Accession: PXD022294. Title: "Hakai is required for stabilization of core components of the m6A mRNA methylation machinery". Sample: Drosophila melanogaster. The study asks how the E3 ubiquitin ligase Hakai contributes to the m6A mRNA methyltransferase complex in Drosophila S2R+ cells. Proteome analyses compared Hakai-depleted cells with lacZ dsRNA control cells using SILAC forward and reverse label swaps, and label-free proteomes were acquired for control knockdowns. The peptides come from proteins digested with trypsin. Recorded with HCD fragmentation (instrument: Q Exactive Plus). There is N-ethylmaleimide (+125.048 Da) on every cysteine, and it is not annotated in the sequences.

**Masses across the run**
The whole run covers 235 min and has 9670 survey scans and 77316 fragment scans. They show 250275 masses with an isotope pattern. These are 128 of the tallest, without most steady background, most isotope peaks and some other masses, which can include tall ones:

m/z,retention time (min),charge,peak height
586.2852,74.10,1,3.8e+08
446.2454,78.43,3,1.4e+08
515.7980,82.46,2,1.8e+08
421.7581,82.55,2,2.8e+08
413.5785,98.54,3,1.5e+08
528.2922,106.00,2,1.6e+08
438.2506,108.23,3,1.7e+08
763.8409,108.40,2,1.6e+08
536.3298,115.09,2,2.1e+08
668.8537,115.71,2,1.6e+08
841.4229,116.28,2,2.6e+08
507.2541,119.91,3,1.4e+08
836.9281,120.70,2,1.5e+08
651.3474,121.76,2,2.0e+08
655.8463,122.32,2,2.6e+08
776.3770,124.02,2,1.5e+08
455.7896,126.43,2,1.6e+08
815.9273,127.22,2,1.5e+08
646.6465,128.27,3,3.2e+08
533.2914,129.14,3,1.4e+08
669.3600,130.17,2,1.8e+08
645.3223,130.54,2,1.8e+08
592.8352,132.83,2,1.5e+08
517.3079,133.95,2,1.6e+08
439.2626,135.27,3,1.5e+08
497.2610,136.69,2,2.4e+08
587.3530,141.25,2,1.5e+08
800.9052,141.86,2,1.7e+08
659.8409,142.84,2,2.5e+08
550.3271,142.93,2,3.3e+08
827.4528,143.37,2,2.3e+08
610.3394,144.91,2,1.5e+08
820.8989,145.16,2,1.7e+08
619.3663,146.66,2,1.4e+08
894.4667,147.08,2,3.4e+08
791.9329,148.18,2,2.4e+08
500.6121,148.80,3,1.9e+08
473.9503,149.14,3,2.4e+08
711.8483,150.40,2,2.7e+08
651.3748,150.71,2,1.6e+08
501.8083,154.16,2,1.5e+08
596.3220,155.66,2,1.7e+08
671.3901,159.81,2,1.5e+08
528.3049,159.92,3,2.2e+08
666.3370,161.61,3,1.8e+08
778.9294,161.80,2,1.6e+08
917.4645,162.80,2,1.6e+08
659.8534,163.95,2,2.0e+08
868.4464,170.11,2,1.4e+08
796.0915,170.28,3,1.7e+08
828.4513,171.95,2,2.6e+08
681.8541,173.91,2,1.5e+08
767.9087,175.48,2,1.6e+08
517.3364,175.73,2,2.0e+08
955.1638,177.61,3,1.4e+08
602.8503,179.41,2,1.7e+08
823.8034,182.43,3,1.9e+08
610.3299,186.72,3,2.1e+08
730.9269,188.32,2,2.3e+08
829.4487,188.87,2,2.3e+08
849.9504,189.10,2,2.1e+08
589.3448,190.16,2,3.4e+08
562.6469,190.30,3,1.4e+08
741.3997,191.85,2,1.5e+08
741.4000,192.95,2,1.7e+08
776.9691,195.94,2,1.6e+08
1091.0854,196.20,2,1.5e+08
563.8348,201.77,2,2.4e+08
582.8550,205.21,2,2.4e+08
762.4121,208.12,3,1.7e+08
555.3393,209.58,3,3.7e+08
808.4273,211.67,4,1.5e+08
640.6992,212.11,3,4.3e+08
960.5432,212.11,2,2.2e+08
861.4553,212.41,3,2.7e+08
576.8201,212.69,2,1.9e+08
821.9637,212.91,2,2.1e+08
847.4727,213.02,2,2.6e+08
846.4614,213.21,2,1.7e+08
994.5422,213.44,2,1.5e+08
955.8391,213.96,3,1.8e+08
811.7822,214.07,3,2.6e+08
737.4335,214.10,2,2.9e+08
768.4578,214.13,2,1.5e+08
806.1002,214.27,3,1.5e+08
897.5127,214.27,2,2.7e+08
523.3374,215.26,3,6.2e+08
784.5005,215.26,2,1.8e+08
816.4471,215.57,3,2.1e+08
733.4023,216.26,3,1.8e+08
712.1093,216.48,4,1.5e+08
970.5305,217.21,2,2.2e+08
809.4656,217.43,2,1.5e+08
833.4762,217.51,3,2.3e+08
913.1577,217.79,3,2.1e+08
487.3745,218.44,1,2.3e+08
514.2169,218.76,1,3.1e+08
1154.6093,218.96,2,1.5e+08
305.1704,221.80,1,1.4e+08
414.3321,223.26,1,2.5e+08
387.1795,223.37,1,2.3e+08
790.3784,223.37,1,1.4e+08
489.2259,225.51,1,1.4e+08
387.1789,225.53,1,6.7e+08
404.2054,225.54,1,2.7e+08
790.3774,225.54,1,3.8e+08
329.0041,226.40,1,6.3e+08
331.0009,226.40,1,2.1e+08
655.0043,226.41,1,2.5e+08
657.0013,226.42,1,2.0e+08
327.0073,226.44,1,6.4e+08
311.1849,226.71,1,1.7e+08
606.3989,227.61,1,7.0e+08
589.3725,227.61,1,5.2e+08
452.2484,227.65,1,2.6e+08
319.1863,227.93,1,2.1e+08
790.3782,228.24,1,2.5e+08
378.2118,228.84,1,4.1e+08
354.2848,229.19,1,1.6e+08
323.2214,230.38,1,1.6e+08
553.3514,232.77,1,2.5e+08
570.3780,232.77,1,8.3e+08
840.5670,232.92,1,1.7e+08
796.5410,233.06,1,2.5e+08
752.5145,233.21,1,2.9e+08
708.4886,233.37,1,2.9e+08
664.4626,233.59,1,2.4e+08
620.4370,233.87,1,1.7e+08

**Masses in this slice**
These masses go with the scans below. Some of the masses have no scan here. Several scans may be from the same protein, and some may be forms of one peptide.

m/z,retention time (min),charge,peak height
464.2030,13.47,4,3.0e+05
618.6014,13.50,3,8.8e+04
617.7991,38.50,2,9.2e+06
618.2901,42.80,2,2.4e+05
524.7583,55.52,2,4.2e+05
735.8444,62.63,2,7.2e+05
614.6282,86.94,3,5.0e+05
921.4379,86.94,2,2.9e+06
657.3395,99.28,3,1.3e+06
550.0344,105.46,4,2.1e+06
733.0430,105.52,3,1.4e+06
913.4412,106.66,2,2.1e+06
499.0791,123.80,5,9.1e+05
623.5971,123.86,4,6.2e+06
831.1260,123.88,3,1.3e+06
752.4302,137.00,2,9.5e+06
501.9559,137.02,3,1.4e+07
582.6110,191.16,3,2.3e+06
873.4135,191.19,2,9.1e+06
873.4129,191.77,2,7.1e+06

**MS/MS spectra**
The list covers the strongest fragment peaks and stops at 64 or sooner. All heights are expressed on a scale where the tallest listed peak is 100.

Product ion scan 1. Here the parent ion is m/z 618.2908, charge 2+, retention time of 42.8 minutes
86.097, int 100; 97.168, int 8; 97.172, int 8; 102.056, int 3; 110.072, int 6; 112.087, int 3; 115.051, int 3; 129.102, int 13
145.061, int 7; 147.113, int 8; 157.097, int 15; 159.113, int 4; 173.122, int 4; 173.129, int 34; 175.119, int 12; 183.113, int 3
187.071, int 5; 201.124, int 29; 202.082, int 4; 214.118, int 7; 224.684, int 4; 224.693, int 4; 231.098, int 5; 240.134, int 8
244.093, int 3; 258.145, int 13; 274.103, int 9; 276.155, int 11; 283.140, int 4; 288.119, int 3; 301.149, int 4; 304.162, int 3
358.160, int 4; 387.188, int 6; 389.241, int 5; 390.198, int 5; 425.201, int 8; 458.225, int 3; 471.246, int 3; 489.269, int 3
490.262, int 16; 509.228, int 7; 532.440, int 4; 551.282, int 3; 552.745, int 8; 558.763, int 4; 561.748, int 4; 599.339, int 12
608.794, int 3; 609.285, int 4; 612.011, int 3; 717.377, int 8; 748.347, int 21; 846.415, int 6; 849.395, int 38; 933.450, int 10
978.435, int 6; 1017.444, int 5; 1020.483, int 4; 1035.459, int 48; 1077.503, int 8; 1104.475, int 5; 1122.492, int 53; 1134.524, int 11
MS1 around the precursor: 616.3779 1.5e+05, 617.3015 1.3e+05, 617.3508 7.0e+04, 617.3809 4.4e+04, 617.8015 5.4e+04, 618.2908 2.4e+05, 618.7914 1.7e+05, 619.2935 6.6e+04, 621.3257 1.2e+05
Top hit: ISGETEESVQ[+0.9840]R
ID confidence: 0.99
Matched peaks:
m/z 86.097: immonium L/I
m/z 1122.492: y10
m/z 1035.459: y9
m/z 849.395: y7
m/z 173.129: a2
m/z 201.124: b2
m/z 748.347: y6
m/z 490.262: y4
m/z 258.145: b3
m/z 175.119: y1
m/z 274.103: SGE internal
m/z 425.201: y7^2+
m/z 240.134: b3-H2O
m/z 552.745: y10-H2O^2+
m/z 509.228: y9-H2O^2+
m/z 145.061: SG internal
m/z 978.435: y8
m/z 387.188: b4
m/z 1104.475: y10-H2O
m/z 187.071: GE internal
m/z 1017.444: y9-H2O
m/z 231.098: ET internal
m/z 609.285: p-H2O^2+
m/z 561.748: y10^2+
m/z 301.149: y5-H2O^2+
m/z 183.113: b2-H2O
m/z 304.162: y2
m/z 288.119: GET internal
m/z 112.087: immonium R-NH3
m/z 102.056: immonium E

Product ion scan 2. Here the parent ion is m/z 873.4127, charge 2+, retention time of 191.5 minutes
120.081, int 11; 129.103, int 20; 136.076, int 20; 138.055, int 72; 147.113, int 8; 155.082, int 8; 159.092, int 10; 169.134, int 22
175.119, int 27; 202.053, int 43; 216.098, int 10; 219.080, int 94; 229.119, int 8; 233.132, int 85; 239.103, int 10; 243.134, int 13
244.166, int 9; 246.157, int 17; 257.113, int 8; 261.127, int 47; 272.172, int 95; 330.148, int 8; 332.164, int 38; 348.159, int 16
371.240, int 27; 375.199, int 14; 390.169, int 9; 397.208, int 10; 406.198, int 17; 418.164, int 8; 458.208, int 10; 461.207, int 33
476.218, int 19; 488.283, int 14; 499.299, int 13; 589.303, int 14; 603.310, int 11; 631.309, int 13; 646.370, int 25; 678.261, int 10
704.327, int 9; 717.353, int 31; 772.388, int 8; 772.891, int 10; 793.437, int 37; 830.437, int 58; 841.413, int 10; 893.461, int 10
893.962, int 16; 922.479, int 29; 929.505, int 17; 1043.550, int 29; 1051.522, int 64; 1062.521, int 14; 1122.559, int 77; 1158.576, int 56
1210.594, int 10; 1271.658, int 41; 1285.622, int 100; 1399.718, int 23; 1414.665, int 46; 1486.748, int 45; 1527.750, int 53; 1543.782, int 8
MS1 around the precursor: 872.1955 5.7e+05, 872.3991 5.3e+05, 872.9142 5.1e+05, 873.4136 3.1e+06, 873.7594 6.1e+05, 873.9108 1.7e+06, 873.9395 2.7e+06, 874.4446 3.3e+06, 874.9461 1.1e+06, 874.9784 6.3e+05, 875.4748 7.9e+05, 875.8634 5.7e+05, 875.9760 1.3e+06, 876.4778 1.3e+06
Top hit: AM[+15.9949]LEYAEEFFQVPR
ID confidence: 0.99
Matched peaks:
m/z 1285.622: y10
m/z 272.172: y2
m/z 219.080: b2
m/z 1122.559: y9
m/z 1051.522: y8
m/z 1527.750: y12
m/z 1414.665: y11
m/z 332.164: b3
m/z 793.437: y6
m/z 461.207: b4
m/z 922.479: y7
m/z 175.119: y1
m/z 371.240: y3
m/z 646.370: y5
m/z 136.076: immonium Y
m/z 406.198: LEY internal
m/z 499.299: y4
m/z 631.309: b6-CH4SO
m/z 243.134: LE internal
m/z 120.081: immonium F
m/z 841.413: p-CH4SO^2+
m/z 397.208: b4-CH4SO
m/z 390.169: M[+15.9949]LE internal
m/z 155.082: b2-CH4SO
Likely interfering peptide: M[+15.9949]ISQLDNVLNDLEAR/2 at m/z 873.94, with y2 246.157, b2 261.127, b3 348.159, y3 375.199, b4 476.218, y4 488.283, b5 589.303, y5 603.310, b6 704.327, y6 717.353, y7 830.437, y8 929.505, y9 1043.550, y10 1158.576, y11 1271.658, y12 1399.718, y13 1486.748

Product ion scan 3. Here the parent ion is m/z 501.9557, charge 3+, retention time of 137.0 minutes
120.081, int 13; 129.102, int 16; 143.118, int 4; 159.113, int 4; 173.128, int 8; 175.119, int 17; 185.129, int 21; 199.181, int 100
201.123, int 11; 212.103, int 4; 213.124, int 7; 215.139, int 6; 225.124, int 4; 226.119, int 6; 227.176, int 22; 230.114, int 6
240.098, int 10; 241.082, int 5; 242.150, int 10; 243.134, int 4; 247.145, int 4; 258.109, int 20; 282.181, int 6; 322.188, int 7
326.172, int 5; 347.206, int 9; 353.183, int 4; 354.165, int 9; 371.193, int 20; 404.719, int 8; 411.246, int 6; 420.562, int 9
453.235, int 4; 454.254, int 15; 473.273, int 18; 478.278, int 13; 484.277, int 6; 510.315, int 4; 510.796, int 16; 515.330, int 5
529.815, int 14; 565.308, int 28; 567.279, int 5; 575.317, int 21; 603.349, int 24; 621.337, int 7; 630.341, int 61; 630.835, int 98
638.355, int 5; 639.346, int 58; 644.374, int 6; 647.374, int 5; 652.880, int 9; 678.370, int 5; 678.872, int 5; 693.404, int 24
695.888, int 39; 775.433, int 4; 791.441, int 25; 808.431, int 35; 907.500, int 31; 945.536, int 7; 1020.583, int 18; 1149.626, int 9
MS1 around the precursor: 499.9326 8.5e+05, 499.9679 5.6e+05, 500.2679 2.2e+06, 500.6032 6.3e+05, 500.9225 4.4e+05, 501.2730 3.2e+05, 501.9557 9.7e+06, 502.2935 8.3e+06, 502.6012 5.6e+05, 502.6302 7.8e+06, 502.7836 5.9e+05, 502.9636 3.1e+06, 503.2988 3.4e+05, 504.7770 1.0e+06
Top hit: IIQEIVDKSGVFR
ID confidence: 0.99
Matched peaks:
m/z 199.181: a2
m/z 630.835: y11-NH3^2+
m/z 630.341: y11-H2O^2+
m/z 639.346: y11^2+
m/z 695.888: y12^2+
m/z 808.431: y7
m/z 907.500: y8
m/z 565.308: y5
m/z 693.404: y6
m/z 227.176: b2
m/z 575.317: y10^2+
m/z 258.109: QE internal
m/z 371.193: IQE internal
m/z 1020.583: y9
m/z 175.119: y1
m/z 510.796: y9^2+
m/z 454.254: y8^2+
m/z 120.081: immonium F
m/z 478.278: y4
m/z 240.098: QE-H2O internal
m/z 242.150: IQ internal
m/z 1149.626: y10
m/z 347.206: y6^2+
m/z 404.719: y7^2+
m/z 322.188: y2
m/z 230.114: QE-CO internal
m/z 484.277: b4
m/z 215.139: EI-CO internal
m/z 353.183: IQE-H2O internal
m/z 243.134: EI internal
m/z 225.124: EI-H2O internal
m/z 247.145: VF internal
Likely interfering peptide: LSVFLGLQHVHVR/3 at m/z 502.30, with b2 201.123, y3 411.246, y4 510.315, y5 647.374, y6 775.433, y8 945.536

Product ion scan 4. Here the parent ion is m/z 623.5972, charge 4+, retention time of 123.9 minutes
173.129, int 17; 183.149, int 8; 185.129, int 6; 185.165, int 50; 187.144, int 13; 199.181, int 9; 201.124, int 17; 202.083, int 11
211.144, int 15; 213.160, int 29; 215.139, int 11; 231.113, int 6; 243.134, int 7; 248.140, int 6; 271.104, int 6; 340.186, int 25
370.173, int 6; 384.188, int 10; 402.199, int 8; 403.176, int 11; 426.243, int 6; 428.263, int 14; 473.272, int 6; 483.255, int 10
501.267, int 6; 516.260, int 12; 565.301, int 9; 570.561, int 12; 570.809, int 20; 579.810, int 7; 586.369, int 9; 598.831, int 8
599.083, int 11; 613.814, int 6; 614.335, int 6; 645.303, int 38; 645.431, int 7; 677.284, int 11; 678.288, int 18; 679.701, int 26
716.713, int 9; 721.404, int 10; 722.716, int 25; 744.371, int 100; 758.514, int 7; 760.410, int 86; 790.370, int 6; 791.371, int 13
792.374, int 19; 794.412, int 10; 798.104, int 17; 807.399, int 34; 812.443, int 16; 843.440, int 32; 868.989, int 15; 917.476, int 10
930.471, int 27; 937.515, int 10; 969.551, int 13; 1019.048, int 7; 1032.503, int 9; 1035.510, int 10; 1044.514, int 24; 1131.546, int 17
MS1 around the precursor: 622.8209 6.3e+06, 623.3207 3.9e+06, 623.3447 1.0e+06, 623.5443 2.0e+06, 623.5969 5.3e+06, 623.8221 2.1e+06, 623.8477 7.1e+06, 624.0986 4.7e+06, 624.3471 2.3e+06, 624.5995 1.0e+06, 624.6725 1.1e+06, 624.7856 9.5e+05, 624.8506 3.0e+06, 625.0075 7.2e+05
Top hit: VLLEYHLSHLKEVEQLRQEK
ID confidence: 0.90
Matched peaks:
m/z 760.410: y18^3+
m/z 185.165: a2
m/z 213.160: b2
m/z 679.701: y16^3+
m/z 722.716: y17^3+
m/z 570.809: y9-H2O^2+
m/z 798.104: y19^3+
m/z 812.443: y13^2+
m/z 868.989: y14^2+
m/z 570.561: y18^4+
m/z 599.083: y19^4+ iso1
m/z 937.515: y15^2+
m/z 598.831: y19^4+
m/z 1019.048: y16^2+
m/z 579.810: y9^2+
Likely interfering peptide: LSNSVVEICR/2 at m/z 622.82, with b2 201.124, b4 402.199, y2 403.176, b5 501.267, y3 516.260, y4 645.303, y5 744.371, y6 843.440, y7 930.471, y8 1044.514, y9 1131.546

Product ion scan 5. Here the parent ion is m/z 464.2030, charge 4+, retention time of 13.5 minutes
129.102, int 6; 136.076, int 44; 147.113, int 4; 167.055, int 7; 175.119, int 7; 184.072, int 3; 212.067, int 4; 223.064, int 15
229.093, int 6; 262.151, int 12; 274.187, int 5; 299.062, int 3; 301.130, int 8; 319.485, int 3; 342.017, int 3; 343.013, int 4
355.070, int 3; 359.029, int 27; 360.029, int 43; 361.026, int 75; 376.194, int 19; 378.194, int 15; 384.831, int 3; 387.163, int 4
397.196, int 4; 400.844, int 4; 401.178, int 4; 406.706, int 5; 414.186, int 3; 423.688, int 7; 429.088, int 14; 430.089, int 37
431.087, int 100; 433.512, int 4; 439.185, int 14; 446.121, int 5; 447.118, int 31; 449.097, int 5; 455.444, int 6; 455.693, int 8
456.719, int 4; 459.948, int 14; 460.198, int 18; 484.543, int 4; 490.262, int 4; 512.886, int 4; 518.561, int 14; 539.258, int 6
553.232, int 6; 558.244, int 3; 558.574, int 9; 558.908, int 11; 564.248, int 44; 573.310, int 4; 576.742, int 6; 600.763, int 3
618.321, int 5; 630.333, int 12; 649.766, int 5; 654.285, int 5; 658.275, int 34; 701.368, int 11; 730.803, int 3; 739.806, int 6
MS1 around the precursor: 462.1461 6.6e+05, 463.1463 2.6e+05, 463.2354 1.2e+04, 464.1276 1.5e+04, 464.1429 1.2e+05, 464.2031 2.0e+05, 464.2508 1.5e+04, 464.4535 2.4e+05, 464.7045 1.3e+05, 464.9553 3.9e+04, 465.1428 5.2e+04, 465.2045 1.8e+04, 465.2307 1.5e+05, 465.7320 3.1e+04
Top hit: YHNNRRDEDDYNSR
ID confidence: 0.99
Matched peaks:
m/z 564.248: y13^3+
m/z 136.076: immonium Y
m/z 658.275: b10^2+
m/z 376.194: y3
m/z 460.198: p-NH3^4+ iso1
m/z 439.185: b10^3+
m/z 518.561: y12^3+
m/z 459.948: p-NH3^4+
m/z 262.151: y2
m/z 301.130: b2
m/z 175.119: y1
m/z 539.258: y4
m/z 739.806: b11^2+
m/z 654.285: y5
m/z 649.766: b10-NH3^2+
m/z 401.178: RDE internal
m/z 400.844: b9^3+
m/z 319.485: b7^3+
m/z 600.763: b9^2+
m/z 730.803: b11-H2O^2+

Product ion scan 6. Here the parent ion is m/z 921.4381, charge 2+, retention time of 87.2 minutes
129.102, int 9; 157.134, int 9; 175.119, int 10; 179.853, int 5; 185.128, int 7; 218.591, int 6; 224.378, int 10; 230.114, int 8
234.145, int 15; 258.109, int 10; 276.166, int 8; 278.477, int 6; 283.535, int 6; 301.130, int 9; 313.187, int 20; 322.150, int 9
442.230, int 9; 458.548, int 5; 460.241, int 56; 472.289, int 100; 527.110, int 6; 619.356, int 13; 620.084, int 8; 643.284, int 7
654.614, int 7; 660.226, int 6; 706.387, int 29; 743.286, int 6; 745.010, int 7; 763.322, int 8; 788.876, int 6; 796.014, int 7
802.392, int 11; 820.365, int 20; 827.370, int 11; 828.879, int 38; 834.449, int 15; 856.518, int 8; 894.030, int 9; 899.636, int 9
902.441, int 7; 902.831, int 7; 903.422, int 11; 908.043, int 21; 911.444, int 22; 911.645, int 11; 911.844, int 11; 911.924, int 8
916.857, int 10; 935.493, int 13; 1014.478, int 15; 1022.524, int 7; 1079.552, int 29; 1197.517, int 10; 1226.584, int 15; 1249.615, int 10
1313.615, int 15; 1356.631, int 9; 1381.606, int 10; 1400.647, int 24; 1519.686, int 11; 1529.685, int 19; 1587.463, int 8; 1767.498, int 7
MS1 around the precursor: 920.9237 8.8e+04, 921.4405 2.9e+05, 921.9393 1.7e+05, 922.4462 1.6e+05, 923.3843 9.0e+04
Top hit: AIQESSM[+15.9949]GSTQSFPVTR
ID confidence: 0.99
Matched peaks:
m/z 472.289: y4
m/z 1079.552: y10
m/z 706.387: y6
m/z 1400.647: y13
m/z 313.187: b3
m/z 1529.685: y14
m/z 1313.615: y12
m/z 834.449: y7
m/z 1226.584: y11
m/z 619.356: y5
m/z 935.493: y8
m/z 258.109: QE internal
m/z 1249.615: y12-CH4SO
m/z 175.119: y1
m/z 442.230: b4
m/z 157.134: a2
m/z 230.114: TQ internal
m/z 763.322: b7
m/z 276.166: y2
m/z 1022.524: y9
m/z 185.128: b2

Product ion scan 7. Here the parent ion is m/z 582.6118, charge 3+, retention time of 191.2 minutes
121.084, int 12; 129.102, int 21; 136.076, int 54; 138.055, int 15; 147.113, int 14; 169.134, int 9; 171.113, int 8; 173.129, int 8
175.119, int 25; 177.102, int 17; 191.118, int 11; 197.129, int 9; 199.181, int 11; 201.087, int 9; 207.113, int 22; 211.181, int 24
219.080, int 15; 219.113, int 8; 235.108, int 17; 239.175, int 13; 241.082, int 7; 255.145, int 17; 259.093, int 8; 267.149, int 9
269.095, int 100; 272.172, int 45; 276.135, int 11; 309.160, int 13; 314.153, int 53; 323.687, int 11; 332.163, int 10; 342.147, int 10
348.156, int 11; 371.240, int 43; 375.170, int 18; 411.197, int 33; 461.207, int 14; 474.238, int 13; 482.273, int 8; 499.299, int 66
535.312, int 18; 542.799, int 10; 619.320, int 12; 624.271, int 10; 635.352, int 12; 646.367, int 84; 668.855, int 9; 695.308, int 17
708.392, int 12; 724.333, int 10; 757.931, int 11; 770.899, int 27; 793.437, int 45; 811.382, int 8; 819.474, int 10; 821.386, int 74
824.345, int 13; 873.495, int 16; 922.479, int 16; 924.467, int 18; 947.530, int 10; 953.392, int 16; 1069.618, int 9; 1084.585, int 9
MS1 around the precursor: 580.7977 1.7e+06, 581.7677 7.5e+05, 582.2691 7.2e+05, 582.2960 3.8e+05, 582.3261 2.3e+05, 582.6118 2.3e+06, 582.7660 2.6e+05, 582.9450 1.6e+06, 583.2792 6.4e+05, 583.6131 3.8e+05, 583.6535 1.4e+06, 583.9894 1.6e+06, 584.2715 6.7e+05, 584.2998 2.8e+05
Same neutral mass as scan 2, in a different charge state and at about the same time. The peaks in common include that scan's b4, y1, y2, y3, y4, y5, y6 and y7.
Top hit: AM[+15.9949]LEYAEEFFQVPR
ID confidence: 0.99
Matched peaks:
m/z 646.367: y5
m/z 499.299: y4
m/z 136.076: immonium Y
m/z 314.153: b3-H2O
m/z 793.437: y6
m/z 272.172: y2
m/z 371.240: y3
m/z 175.119: y1
m/z 207.113: YA-CO internal
m/z 695.308: b6
m/z 255.145: y2-NH3
m/z 235.108: YA internal
m/z 922.479: y7
m/z 953.392: b8
m/z 219.080: b2
m/z 461.207: b4
m/z 824.345: b7
m/z 323.687: y5^2+
m/z 276.135: FQ internal
m/z 624.271: b5
m/z 332.163: b3
m/z 197.129: VP internal
m/z 201.087: AE internal
m/z 169.134: VP-CO internal
m/z 482.273: y4-NH3
m/z 259.093: EE internal
m/z 241.082: EE-H2O internal

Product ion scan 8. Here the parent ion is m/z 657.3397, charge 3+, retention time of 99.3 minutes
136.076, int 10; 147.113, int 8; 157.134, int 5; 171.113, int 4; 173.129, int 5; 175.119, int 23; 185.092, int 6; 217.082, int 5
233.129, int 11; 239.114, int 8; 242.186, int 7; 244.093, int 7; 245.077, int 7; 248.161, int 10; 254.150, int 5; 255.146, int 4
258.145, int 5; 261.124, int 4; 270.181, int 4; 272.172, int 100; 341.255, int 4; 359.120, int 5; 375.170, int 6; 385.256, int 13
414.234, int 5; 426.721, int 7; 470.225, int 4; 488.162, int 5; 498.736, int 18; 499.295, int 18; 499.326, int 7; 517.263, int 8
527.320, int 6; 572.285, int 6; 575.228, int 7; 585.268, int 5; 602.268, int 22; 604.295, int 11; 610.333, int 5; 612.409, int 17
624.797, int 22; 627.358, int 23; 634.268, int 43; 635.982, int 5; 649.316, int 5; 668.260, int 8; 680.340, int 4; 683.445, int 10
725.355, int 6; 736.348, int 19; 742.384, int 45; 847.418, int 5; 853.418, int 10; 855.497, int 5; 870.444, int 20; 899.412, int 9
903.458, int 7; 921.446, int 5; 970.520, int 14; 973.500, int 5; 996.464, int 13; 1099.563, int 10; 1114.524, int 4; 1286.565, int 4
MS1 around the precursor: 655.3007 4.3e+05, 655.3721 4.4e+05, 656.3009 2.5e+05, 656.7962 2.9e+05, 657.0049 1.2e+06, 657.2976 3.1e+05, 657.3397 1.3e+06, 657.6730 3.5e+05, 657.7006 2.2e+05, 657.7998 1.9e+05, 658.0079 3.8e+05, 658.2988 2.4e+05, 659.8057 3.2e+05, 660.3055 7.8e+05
Top hit: IKVSAIAGDDEQDQNIPR picked at isotope +1
ID confidence: 0.99
Matched peaks:
m/z 272.172: y2
m/z 742.384: y6
m/z 175.119: y1
m/z 627.358: y5
m/z 870.444: y7
m/z 499.295: y4
m/z 612.409: b6
m/z 970.520: b10
m/z 385.256: y3
m/z 683.445: b7
m/z 1099.563: b11
m/z 853.418: y7-NH3
m/z 245.077: DE internal
m/z 242.186: b2
m/z 499.326: b5
m/z 244.093: QD internal
m/z 426.721: y7-H2O^2+
m/z 725.355: y6-NH3
m/z 359.120: AGDD internal
m/z 217.082: DE-CO internal
m/z 855.497: b9
m/z 610.333: y5-NH3
m/z 258.145: VSA internal
m/z 488.162: DDEQ internal
m/z 341.255: b3
m/z 1286.565: y11
m/z 255.146: y2-NH3

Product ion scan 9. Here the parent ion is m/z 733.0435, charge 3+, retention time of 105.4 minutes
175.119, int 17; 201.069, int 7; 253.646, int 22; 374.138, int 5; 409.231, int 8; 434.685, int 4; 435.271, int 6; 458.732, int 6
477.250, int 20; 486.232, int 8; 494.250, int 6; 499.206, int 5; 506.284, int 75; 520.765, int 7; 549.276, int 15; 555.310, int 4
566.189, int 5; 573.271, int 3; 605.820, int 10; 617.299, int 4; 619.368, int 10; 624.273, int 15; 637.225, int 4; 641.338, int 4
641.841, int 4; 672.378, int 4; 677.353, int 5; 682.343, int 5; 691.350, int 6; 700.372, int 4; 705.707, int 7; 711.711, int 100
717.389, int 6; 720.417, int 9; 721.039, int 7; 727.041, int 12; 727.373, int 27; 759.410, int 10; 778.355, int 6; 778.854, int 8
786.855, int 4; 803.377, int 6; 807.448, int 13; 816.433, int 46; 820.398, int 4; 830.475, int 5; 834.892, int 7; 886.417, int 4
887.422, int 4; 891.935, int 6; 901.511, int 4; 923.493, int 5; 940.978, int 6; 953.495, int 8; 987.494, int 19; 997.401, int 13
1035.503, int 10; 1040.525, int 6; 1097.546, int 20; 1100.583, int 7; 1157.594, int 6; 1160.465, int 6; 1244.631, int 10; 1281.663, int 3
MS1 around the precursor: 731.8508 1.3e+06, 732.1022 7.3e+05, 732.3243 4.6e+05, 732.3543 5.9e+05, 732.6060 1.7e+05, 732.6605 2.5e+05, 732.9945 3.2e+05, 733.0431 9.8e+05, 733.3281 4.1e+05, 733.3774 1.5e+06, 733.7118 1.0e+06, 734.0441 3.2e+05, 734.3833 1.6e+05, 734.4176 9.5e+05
Top hit: VRDDLM[+15.9949]GLAIGSHGSNIQAAR
ID confidence: 0.99
Matched peaks:
m/z 711.711: p-CH4SO^3+
m/z 816.433: y8
m/z 727.373: p-NH3^3+
m/z 477.250: y9^2+
m/z 1097.546: y11
m/z 987.494: b9
m/z 175.119: y1
m/z 549.276: y11^2+
m/z 727.041: p-H2O^3+
m/z 759.410: y7
m/z 1244.631: b12
m/z 605.820: y12^2+
m/z 953.495: y9
m/z 486.232: b4
m/z 1100.583: b10
m/z 520.765: y10^2+
m/z 803.377: b7
m/z 940.978: b18^2+
m/z 458.732: b8^2+
m/z 494.250: b9^2+
m/z 691.350: b13^2+
m/z 717.389: y15-H2O^2+
m/z 1040.525: y10
m/z 1157.594: b11
m/z 923.493: b9-CH4SO
m/z 682.343: b13-H2O^2+
m/z 820.398: b16^2+
m/z 641.841: y13^2+ iso1
m/z 672.378: y6
m/z 641.338: y13^2+
m/z 1281.663: y13

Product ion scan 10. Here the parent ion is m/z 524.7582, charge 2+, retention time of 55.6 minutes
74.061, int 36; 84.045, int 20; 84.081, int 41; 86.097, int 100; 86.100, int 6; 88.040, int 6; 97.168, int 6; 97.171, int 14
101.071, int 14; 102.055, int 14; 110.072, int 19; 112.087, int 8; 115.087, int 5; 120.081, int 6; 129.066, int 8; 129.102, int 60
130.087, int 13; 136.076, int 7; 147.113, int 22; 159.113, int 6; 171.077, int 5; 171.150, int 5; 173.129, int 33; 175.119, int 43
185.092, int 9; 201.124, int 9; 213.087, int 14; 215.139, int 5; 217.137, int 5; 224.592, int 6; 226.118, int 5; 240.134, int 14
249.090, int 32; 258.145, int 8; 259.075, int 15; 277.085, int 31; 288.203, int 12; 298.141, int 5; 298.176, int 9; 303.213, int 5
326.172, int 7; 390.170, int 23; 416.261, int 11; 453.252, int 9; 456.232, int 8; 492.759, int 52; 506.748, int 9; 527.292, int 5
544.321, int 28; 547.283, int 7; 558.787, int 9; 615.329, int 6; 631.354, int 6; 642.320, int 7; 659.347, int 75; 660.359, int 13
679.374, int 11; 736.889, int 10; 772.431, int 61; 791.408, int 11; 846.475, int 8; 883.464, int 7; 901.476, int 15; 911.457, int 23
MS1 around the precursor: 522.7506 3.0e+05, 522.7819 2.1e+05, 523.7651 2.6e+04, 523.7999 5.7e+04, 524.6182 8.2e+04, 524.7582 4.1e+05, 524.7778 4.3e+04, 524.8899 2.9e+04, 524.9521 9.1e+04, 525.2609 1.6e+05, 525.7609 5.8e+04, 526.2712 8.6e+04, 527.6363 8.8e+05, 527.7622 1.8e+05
Top hit: M[+15.9949]EIDQQLR
ID confidence: 0.99
Matched peaks:
m/z 86.097: immonium L/I
m/z 659.347: y5
m/z 772.431: y6
m/z 492.759: p-CH4SO^2+
m/z 175.119: y1
m/z 249.090: a2
m/z 277.085: b2
m/z 544.321: y4
m/z 390.170: b3
m/z 84.045: immonium E-H2O
m/z 259.075: b2-H2O
m/z 901.476: y7
m/z 213.087: b2-CH4SO
m/z 102.055: immonium E
m/z 101.071: immonium Q
m/z 288.203: y2
m/z 416.261: y3
m/z 112.087: immonium R-NH3
m/z 642.320: y5-NH3
m/z 883.464: y7-H2O
m/z 326.172: b3-CH4SO
m/z 88.040: immonium D
m/z 527.292: y4-NH3

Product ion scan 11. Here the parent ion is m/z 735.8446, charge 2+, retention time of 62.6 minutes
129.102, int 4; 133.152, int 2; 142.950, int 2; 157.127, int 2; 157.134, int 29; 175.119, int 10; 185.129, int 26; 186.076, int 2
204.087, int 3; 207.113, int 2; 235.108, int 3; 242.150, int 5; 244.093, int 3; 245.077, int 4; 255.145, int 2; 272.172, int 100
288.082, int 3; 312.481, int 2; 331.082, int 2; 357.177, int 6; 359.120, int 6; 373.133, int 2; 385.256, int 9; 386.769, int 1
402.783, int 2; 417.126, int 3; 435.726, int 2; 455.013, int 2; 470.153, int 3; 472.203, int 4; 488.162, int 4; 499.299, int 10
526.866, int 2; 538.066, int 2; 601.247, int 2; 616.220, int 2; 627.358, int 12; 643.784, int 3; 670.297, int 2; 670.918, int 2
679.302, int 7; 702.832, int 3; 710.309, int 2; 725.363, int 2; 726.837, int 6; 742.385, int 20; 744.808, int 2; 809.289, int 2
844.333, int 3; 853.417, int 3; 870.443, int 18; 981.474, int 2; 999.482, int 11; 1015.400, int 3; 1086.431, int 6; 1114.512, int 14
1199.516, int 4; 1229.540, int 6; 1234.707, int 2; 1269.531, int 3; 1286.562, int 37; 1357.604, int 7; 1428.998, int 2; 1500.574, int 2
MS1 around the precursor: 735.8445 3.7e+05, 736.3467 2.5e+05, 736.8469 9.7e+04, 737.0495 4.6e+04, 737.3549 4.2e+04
Top hit: IAGDDEQDQNIPR
ID confidence: 0.99
Matched peaks:
m/z 272.172: y2
m/z 1286.562: y11
m/z 157.134: a2
m/z 185.129: b2
m/z 742.385: y6
m/z 870.443: y7
m/z 1114.512: y9
m/z 627.358: y5
m/z 999.482: y8
m/z 499.299: y4
m/z 175.119: y1
m/z 385.256: y3
m/z 679.302: y12^2+
m/z 1357.604: y12
m/z 359.120: AGDD internal
m/z 1229.540: y10
m/z 357.177: b4
m/z 726.837: p-H2O^2+
m/z 1086.431: b10
m/z 242.150: b3
m/z 1199.516: b11
m/z 472.203: b5
m/z 245.077: DE internal
m/z 488.162: DDEQ internal
m/z 244.093: QD internal
m/z 288.082: GDD internal
m/z 417.126: GDDE internal
m/z 643.784: y11^2+
m/z 853.417: y7-NH3
m/z 844.333: b8
m/z 1269.531: y11-NH3
m/z 601.247: b6
m/z 981.474: y8-H2O
m/z 435.726: y7^2+
m/z 670.297: y12-H2O^2+
m/z 255.145: y2-NH3
m/z 725.363: y6-NH3
m/z 373.133: DEQ internal

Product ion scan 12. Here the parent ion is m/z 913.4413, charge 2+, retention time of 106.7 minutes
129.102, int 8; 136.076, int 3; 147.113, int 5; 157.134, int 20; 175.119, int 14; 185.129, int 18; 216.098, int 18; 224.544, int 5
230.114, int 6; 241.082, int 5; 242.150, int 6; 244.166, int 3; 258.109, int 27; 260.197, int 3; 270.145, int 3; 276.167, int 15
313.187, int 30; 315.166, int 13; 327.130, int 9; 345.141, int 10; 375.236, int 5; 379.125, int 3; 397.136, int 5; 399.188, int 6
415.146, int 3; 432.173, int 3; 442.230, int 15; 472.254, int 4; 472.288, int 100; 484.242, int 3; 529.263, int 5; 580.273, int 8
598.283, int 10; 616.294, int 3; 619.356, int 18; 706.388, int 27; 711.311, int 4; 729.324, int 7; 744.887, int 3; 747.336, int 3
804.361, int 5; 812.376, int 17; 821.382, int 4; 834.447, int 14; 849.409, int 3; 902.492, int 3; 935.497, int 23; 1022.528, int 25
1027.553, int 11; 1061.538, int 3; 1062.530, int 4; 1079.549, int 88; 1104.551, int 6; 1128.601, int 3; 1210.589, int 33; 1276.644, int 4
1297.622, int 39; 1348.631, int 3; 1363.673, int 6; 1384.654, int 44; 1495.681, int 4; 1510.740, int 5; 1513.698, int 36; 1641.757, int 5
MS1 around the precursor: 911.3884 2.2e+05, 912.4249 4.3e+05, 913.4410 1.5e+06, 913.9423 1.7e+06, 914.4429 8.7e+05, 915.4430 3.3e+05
Compared with scan 6, this peptide measures about 15.99 Da lighter. Recurring here: scan 6's y2, y4, y5, y6, y7, y8, y9 and y10. Moved by the same mass: that scan's b7 to 747.336, y11 to 1210.589, y12 to 1297.622, y13 to 1384.654, y14 to 1513.698.
Top hit: AIQESSMGSTQSFPVTR
ID confidence: 0.99
Matched peaks:
m/z 472.288: y4
m/z 1079.549: y10
m/z 1384.654: y13
m/z 1297.622: y12
m/z 1513.698: y14
m/z 1210.589: y11
m/z 313.187: b3
m/z 258.109: QE internal
m/z 706.388: y6
m/z 1022.528: y9
m/z 935.497: y8
m/z 157.134: a2
m/z 216.098: QS internal
m/z 185.129: b2
m/z 619.356: y5
m/z 812.376: y15-H2O^2+
m/z 276.167: y2
m/z 442.230: b4
m/z 175.119: y1
m/z 834.447: y7
m/z 598.283: b6-H2O
m/z 345.141: QES internal
m/z 327.130: QES-H2O internal
m/z 729.324: b7-H2O
m/z 230.114: TQ internal
m/z 242.150: IQ internal
m/z 804.361: b8
m/z 375.236: y3
m/z 529.263: b5
m/z 1641.757: y15
m/z 1062.530: y10-NH3
m/z 1495.681: y14-H2O
m/z 821.382: y15^2+
m/z 616.294: b6
m/z 1061.538: y10-H2O
m/z 747.336: b7
m/z 432.173: QESS internal

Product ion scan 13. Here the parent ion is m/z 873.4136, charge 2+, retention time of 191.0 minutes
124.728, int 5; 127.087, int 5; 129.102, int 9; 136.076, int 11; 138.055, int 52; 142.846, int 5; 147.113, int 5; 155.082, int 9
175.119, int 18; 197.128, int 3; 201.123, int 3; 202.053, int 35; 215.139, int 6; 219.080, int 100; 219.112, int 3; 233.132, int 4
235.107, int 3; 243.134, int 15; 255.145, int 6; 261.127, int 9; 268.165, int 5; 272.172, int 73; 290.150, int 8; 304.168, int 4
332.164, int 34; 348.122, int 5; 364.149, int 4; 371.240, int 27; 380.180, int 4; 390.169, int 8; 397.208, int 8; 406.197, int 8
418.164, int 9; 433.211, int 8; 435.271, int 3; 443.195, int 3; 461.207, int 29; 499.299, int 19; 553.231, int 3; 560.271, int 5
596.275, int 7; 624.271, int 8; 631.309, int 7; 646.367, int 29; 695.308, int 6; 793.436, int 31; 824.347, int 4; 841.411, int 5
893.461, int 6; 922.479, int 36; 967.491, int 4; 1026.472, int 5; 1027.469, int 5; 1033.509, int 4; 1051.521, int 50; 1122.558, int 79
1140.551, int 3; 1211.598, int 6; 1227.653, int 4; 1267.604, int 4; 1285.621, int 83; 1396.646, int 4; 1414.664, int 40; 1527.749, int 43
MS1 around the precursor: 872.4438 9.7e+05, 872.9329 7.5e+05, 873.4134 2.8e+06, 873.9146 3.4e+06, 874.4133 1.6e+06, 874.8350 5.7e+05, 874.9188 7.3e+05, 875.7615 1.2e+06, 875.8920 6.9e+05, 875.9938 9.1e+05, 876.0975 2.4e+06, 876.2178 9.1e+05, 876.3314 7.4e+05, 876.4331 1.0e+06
Same neutral mass as scan 7, in a different charge state and at about the same time. The peaks in common include scan 7's b7, y1, y2, y3, y4, y5, y6 and y7.
Top hit: AM[+15.9949]LEYAEEFFQVPR
ID confidence: 0.99
Matched peaks:
m/z 219.080: b2
m/z 1285.621: y10
m/z 1122.558: y9
m/z 272.172: y2
m/z 1051.521: y8
m/z 1527.749: y12
m/z 1414.664: y11
m/z 922.479: y7
m/z 332.164: b3
m/z 793.436: y6
m/z 461.207: b4
m/z 646.367: y5
m/z 371.240: y3
m/z 499.299: y4
m/z 175.119: y1
m/z 243.134: LE internal
m/z 136.076: immonium Y
m/z 155.082: b2-CH4SO
m/z 261.127: M[+15.9949]L internal
m/z 390.169: M[+15.9949]LE internal
m/z 624.271: b5
m/z 406.197: LEY internal
m/z 433.211: a4
m/z 397.208: b4-CH4SO
m/z 596.275: a5
m/z 631.309: b6-CH4SO
m/z 695.308: b6
m/z 215.139: LE-CO internal
m/z 255.145: y2-NH3
m/z 560.271: b5-CH4SO
m/z 268.165: b3-CH4SO
m/z 841.411: p-CH4SO^2+
m/z 233.132: M[+15.9949]L-CO internal
m/z 364.149: EYA internal
m/z 1267.604: y10-H2O
m/z 1033.509: y8-H2O
m/z 1396.646: y11-H2O
m/z 824.347: b7
m/z 304.168: a3
m/z 197.128: VP internal
m/z 235.107: YA internal
m/z 443.195: b4-H2O
m/z 553.231: M[+15.9949]LEY internal

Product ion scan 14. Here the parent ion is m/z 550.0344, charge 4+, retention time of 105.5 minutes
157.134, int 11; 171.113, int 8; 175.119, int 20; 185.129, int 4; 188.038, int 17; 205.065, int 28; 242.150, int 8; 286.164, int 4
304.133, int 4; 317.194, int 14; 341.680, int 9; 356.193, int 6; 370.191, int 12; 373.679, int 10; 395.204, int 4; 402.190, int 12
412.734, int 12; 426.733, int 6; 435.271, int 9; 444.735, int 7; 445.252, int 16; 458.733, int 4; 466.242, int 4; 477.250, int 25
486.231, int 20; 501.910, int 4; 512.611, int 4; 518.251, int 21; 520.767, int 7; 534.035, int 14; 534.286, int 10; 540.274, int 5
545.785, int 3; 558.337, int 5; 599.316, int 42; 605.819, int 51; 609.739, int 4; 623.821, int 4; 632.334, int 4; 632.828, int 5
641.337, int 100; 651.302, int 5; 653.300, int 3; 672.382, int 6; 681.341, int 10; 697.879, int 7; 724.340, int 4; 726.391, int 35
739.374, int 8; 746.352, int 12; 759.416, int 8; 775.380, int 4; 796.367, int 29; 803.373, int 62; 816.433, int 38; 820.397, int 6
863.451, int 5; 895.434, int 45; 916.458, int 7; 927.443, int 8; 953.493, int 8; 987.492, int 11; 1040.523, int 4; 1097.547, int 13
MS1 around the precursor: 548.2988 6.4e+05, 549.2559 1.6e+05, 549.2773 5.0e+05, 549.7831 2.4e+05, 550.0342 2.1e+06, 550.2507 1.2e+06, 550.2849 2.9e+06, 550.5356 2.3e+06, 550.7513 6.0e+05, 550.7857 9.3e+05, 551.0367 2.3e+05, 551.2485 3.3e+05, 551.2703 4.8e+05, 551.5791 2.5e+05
Same neutral mass as scan 9, at another charge and at about the same time. Recurring here: that scan's y8, y9, y9^2+, y10, y10^2+, y11, y12^2+ and y13^2+.
Top hit: VRDDLM[+15.9949]GLAIGSHGSNIQAAR
ID confidence: 0.99
Matched peaks:
m/z 641.337: y13^2+
m/z 803.373: b7
m/z 605.819: y12^2+
m/z 599.316: b5
m/z 816.433: y8
m/z 726.391: y15^2+
m/z 205.065: M[+15.9949]G internal
m/z 477.250: y9^2+
m/z 486.231: b4
m/z 175.119: y1
m/z 445.252: y4
m/z 317.194: y3
m/z 534.035: p-CH4SO^4+
m/z 1097.547: y11
m/z 402.190: b7^2+
m/z 746.352: b6
m/z 157.134: LA-CO internal
m/z 987.492: b9
m/z 373.679: b6^2+
m/z 534.286: p-CH4SO^4+ iso1
m/z 759.416: y7
m/z 953.493: y9
m/z 242.150: IQ internal
m/z 739.374: b7-CH4SO
m/z 171.113: GL internal
m/z 520.767: y10^2+
m/z 697.879: y14^2+
m/z 916.458: b8
m/z 356.193: NIQ internal
m/z 672.382: y6
m/z 820.397: b16^2+
m/z 540.274: y11-H2O^2+
m/z 632.828: y13-NH3^2+
m/z 558.337: y5
m/z 632.334: y13-H2O^2+
m/z 458.733: b8^2+
m/z 775.380: a7
m/z 1040.523: y10
m/z 395.204: IGSH internal
m/z 185.129: LA internal

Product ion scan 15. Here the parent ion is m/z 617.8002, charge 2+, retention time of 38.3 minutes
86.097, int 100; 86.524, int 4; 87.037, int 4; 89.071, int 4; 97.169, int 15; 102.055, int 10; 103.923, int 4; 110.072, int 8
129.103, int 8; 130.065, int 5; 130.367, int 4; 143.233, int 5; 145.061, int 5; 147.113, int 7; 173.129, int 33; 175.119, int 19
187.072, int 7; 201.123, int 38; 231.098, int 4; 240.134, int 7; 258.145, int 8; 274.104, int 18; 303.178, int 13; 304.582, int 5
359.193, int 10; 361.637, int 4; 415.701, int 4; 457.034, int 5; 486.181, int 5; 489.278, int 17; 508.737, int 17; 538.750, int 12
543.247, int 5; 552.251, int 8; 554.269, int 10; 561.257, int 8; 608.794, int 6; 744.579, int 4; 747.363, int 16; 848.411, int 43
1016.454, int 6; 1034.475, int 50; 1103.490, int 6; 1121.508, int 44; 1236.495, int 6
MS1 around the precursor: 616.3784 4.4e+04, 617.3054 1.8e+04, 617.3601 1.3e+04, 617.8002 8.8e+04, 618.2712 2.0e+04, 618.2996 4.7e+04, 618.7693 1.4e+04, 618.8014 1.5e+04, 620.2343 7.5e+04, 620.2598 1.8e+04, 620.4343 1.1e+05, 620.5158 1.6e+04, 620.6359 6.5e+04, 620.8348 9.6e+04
Against scan 1, the neutral mass is about 0.98 Da lighter. Shared peaks include scan 1's b2, b3 and y1. Shifted by that mass: scan 1's y2 to 303.178, y4 to 489.278, y6 to 747.363, y7 to 848.411, y9 to 1034.475.
Top hit: ISGETEESVQR
ID confidence: 0.99
Matched peaks:
m/z 86.097: immonium L/I
m/z 1034.475: y9
m/z 1121.508: y10
m/z 848.411: y7
m/z 201.123: b2
m/z 173.129: a2
m/z 175.119: y1
m/z 274.104: SGE internal
m/z 508.737: y9-H2O^2+
m/z 489.278: y4
m/z 747.363: y6
m/z 303.178: y2
m/z 102.055: immonium E
m/z 552.251: y10-H2O^2+
m/z 561.257: y10^2+
m/z 258.145: b3
m/z 240.134: b3-H2O
m/z 187.072: GE internal
m/z 1103.490: y10-H2O
m/z 608.794: p-H2O^2+
m/z 145.061: SG internal
m/z 415.701: y7-H2O^2+
m/z 231.098: ET internal

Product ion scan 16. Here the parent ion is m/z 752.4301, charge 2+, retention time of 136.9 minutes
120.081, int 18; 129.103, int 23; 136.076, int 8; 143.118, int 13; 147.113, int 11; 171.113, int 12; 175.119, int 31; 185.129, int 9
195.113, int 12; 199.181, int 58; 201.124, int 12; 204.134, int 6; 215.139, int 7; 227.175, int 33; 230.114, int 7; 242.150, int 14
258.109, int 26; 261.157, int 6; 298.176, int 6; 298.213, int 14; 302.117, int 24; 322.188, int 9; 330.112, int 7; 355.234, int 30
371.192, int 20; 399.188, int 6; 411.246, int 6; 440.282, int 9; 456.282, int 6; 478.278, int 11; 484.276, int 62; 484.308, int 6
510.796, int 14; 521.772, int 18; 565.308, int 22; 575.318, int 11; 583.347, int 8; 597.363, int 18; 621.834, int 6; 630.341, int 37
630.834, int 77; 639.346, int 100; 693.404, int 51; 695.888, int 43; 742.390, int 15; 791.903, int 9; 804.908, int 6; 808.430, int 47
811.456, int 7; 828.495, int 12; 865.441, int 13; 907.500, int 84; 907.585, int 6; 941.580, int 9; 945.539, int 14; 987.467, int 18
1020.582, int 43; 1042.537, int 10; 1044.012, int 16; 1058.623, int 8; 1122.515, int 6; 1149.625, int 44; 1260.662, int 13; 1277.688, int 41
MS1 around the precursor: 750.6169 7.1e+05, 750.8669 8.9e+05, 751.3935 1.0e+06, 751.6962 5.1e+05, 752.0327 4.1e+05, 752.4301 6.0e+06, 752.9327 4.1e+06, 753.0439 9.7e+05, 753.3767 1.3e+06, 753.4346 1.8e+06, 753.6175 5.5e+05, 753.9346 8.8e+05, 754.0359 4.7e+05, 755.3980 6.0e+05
The same neutral mass as scan 3, at another charge and at about the same time. The peaks in common include scan 3's y7, y8, y9, y9^2+, y10, y10^2+, y11^2+ and y12^2+.
Top hit: IIQEIVDKSGVFR
ID confidence: 0.99
Matched peaks:
m/z 639.346: y11^2+
m/z 907.500: y8
m/z 630.834: y11-NH3^2+
m/z 484.276: b4
m/z 199.181: a2
m/z 693.404: y6
m/z 808.430: y7
m/z 1149.625: y10
m/z 1020.582: y9
m/z 695.888: y12^2+
m/z 1277.688: y11
m/z 630.341: y11-H2O^2+
m/z 227.175: b2
m/z 175.119: y1
m/z 355.234: b3
m/z 258.109: QE internal
m/z 565.308: y5
m/z 371.192: IQE internal
m/z 597.363: b5
m/z 120.081: immonium F
m/z 242.150: IQ internal
m/z 510.796: y9^2+
m/z 1260.662: y11-NH3
m/z 575.318: y10^2+
m/z 478.278: y4
m/z 322.188: y2
m/z 230.114: QE-CO internal
m/z 811.456: b7
m/z 456.282: a4

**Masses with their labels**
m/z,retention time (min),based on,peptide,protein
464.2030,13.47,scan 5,YHNNRRDEDDYNSR,Fmr1
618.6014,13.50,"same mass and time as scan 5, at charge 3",YHNNRRDEDDYNSR,Fmr1
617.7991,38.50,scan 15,ISGETEESVQR,Fmr1
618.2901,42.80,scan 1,ISGETEESVQ[+0.9840]R,Fmr1
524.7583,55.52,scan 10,M[+15.9949]EIDQQLR,Fmr1
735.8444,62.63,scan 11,IAGDDEQDQNIPR,Fmr1
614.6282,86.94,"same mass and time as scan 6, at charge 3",AIQESSM[+15.9949]GSTQSFPVTR,Fmr1
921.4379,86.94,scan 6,AIQESSM[+15.9949]GSTQSFPVTR,Fmr1
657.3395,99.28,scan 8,IKVSAIAGDDEQDQNIPR picked at isotope +1,Fmr1
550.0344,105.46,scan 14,VRDDLM[+15.9949]GLAIGSHGSNIQAAR,Fmr1
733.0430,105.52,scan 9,VRDDLM[+15.9949]GLAIGSHGSNIQAAR,Fmr1
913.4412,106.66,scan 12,AIQESSMGSTQSFPVTR,Fmr1
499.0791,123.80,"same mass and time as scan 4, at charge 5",VLLEYHLSHLKEVEQLRQEK,Fmr1
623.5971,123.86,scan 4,VLLEYHLSHLKEVEQLRQEK,Fmr1
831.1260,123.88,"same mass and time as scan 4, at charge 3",VLLEYHLSHLKEVEQLRQEK,Fmr1
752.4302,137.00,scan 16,IIQEIVDKSGVFR,Fmr1
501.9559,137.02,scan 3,IIQEIVDKSGVFR,Fmr1
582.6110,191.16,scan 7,AM[+15.9949]LEYAEEFFQVPR,Fmr1
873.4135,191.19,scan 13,AM[+15.9949]LEYAEEFFQVPR,Fmr1
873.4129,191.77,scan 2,AM[+15.9949]LEYAEEFFQVPR,Fmr1

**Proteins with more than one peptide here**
- Scans 1, 2, 3, 4, 5, 6, 7, 8, 9, 10, 11, 12, 13, 14, 15 and 16: 10 peptides of Fragile X messenger ribonucleoprotein 1 homolog (Fmr1, Q9NFU0). These scans cover residues 228-248, 267-277, 280-293, 306-336, 357-401 and 446-459 of its 684 residues.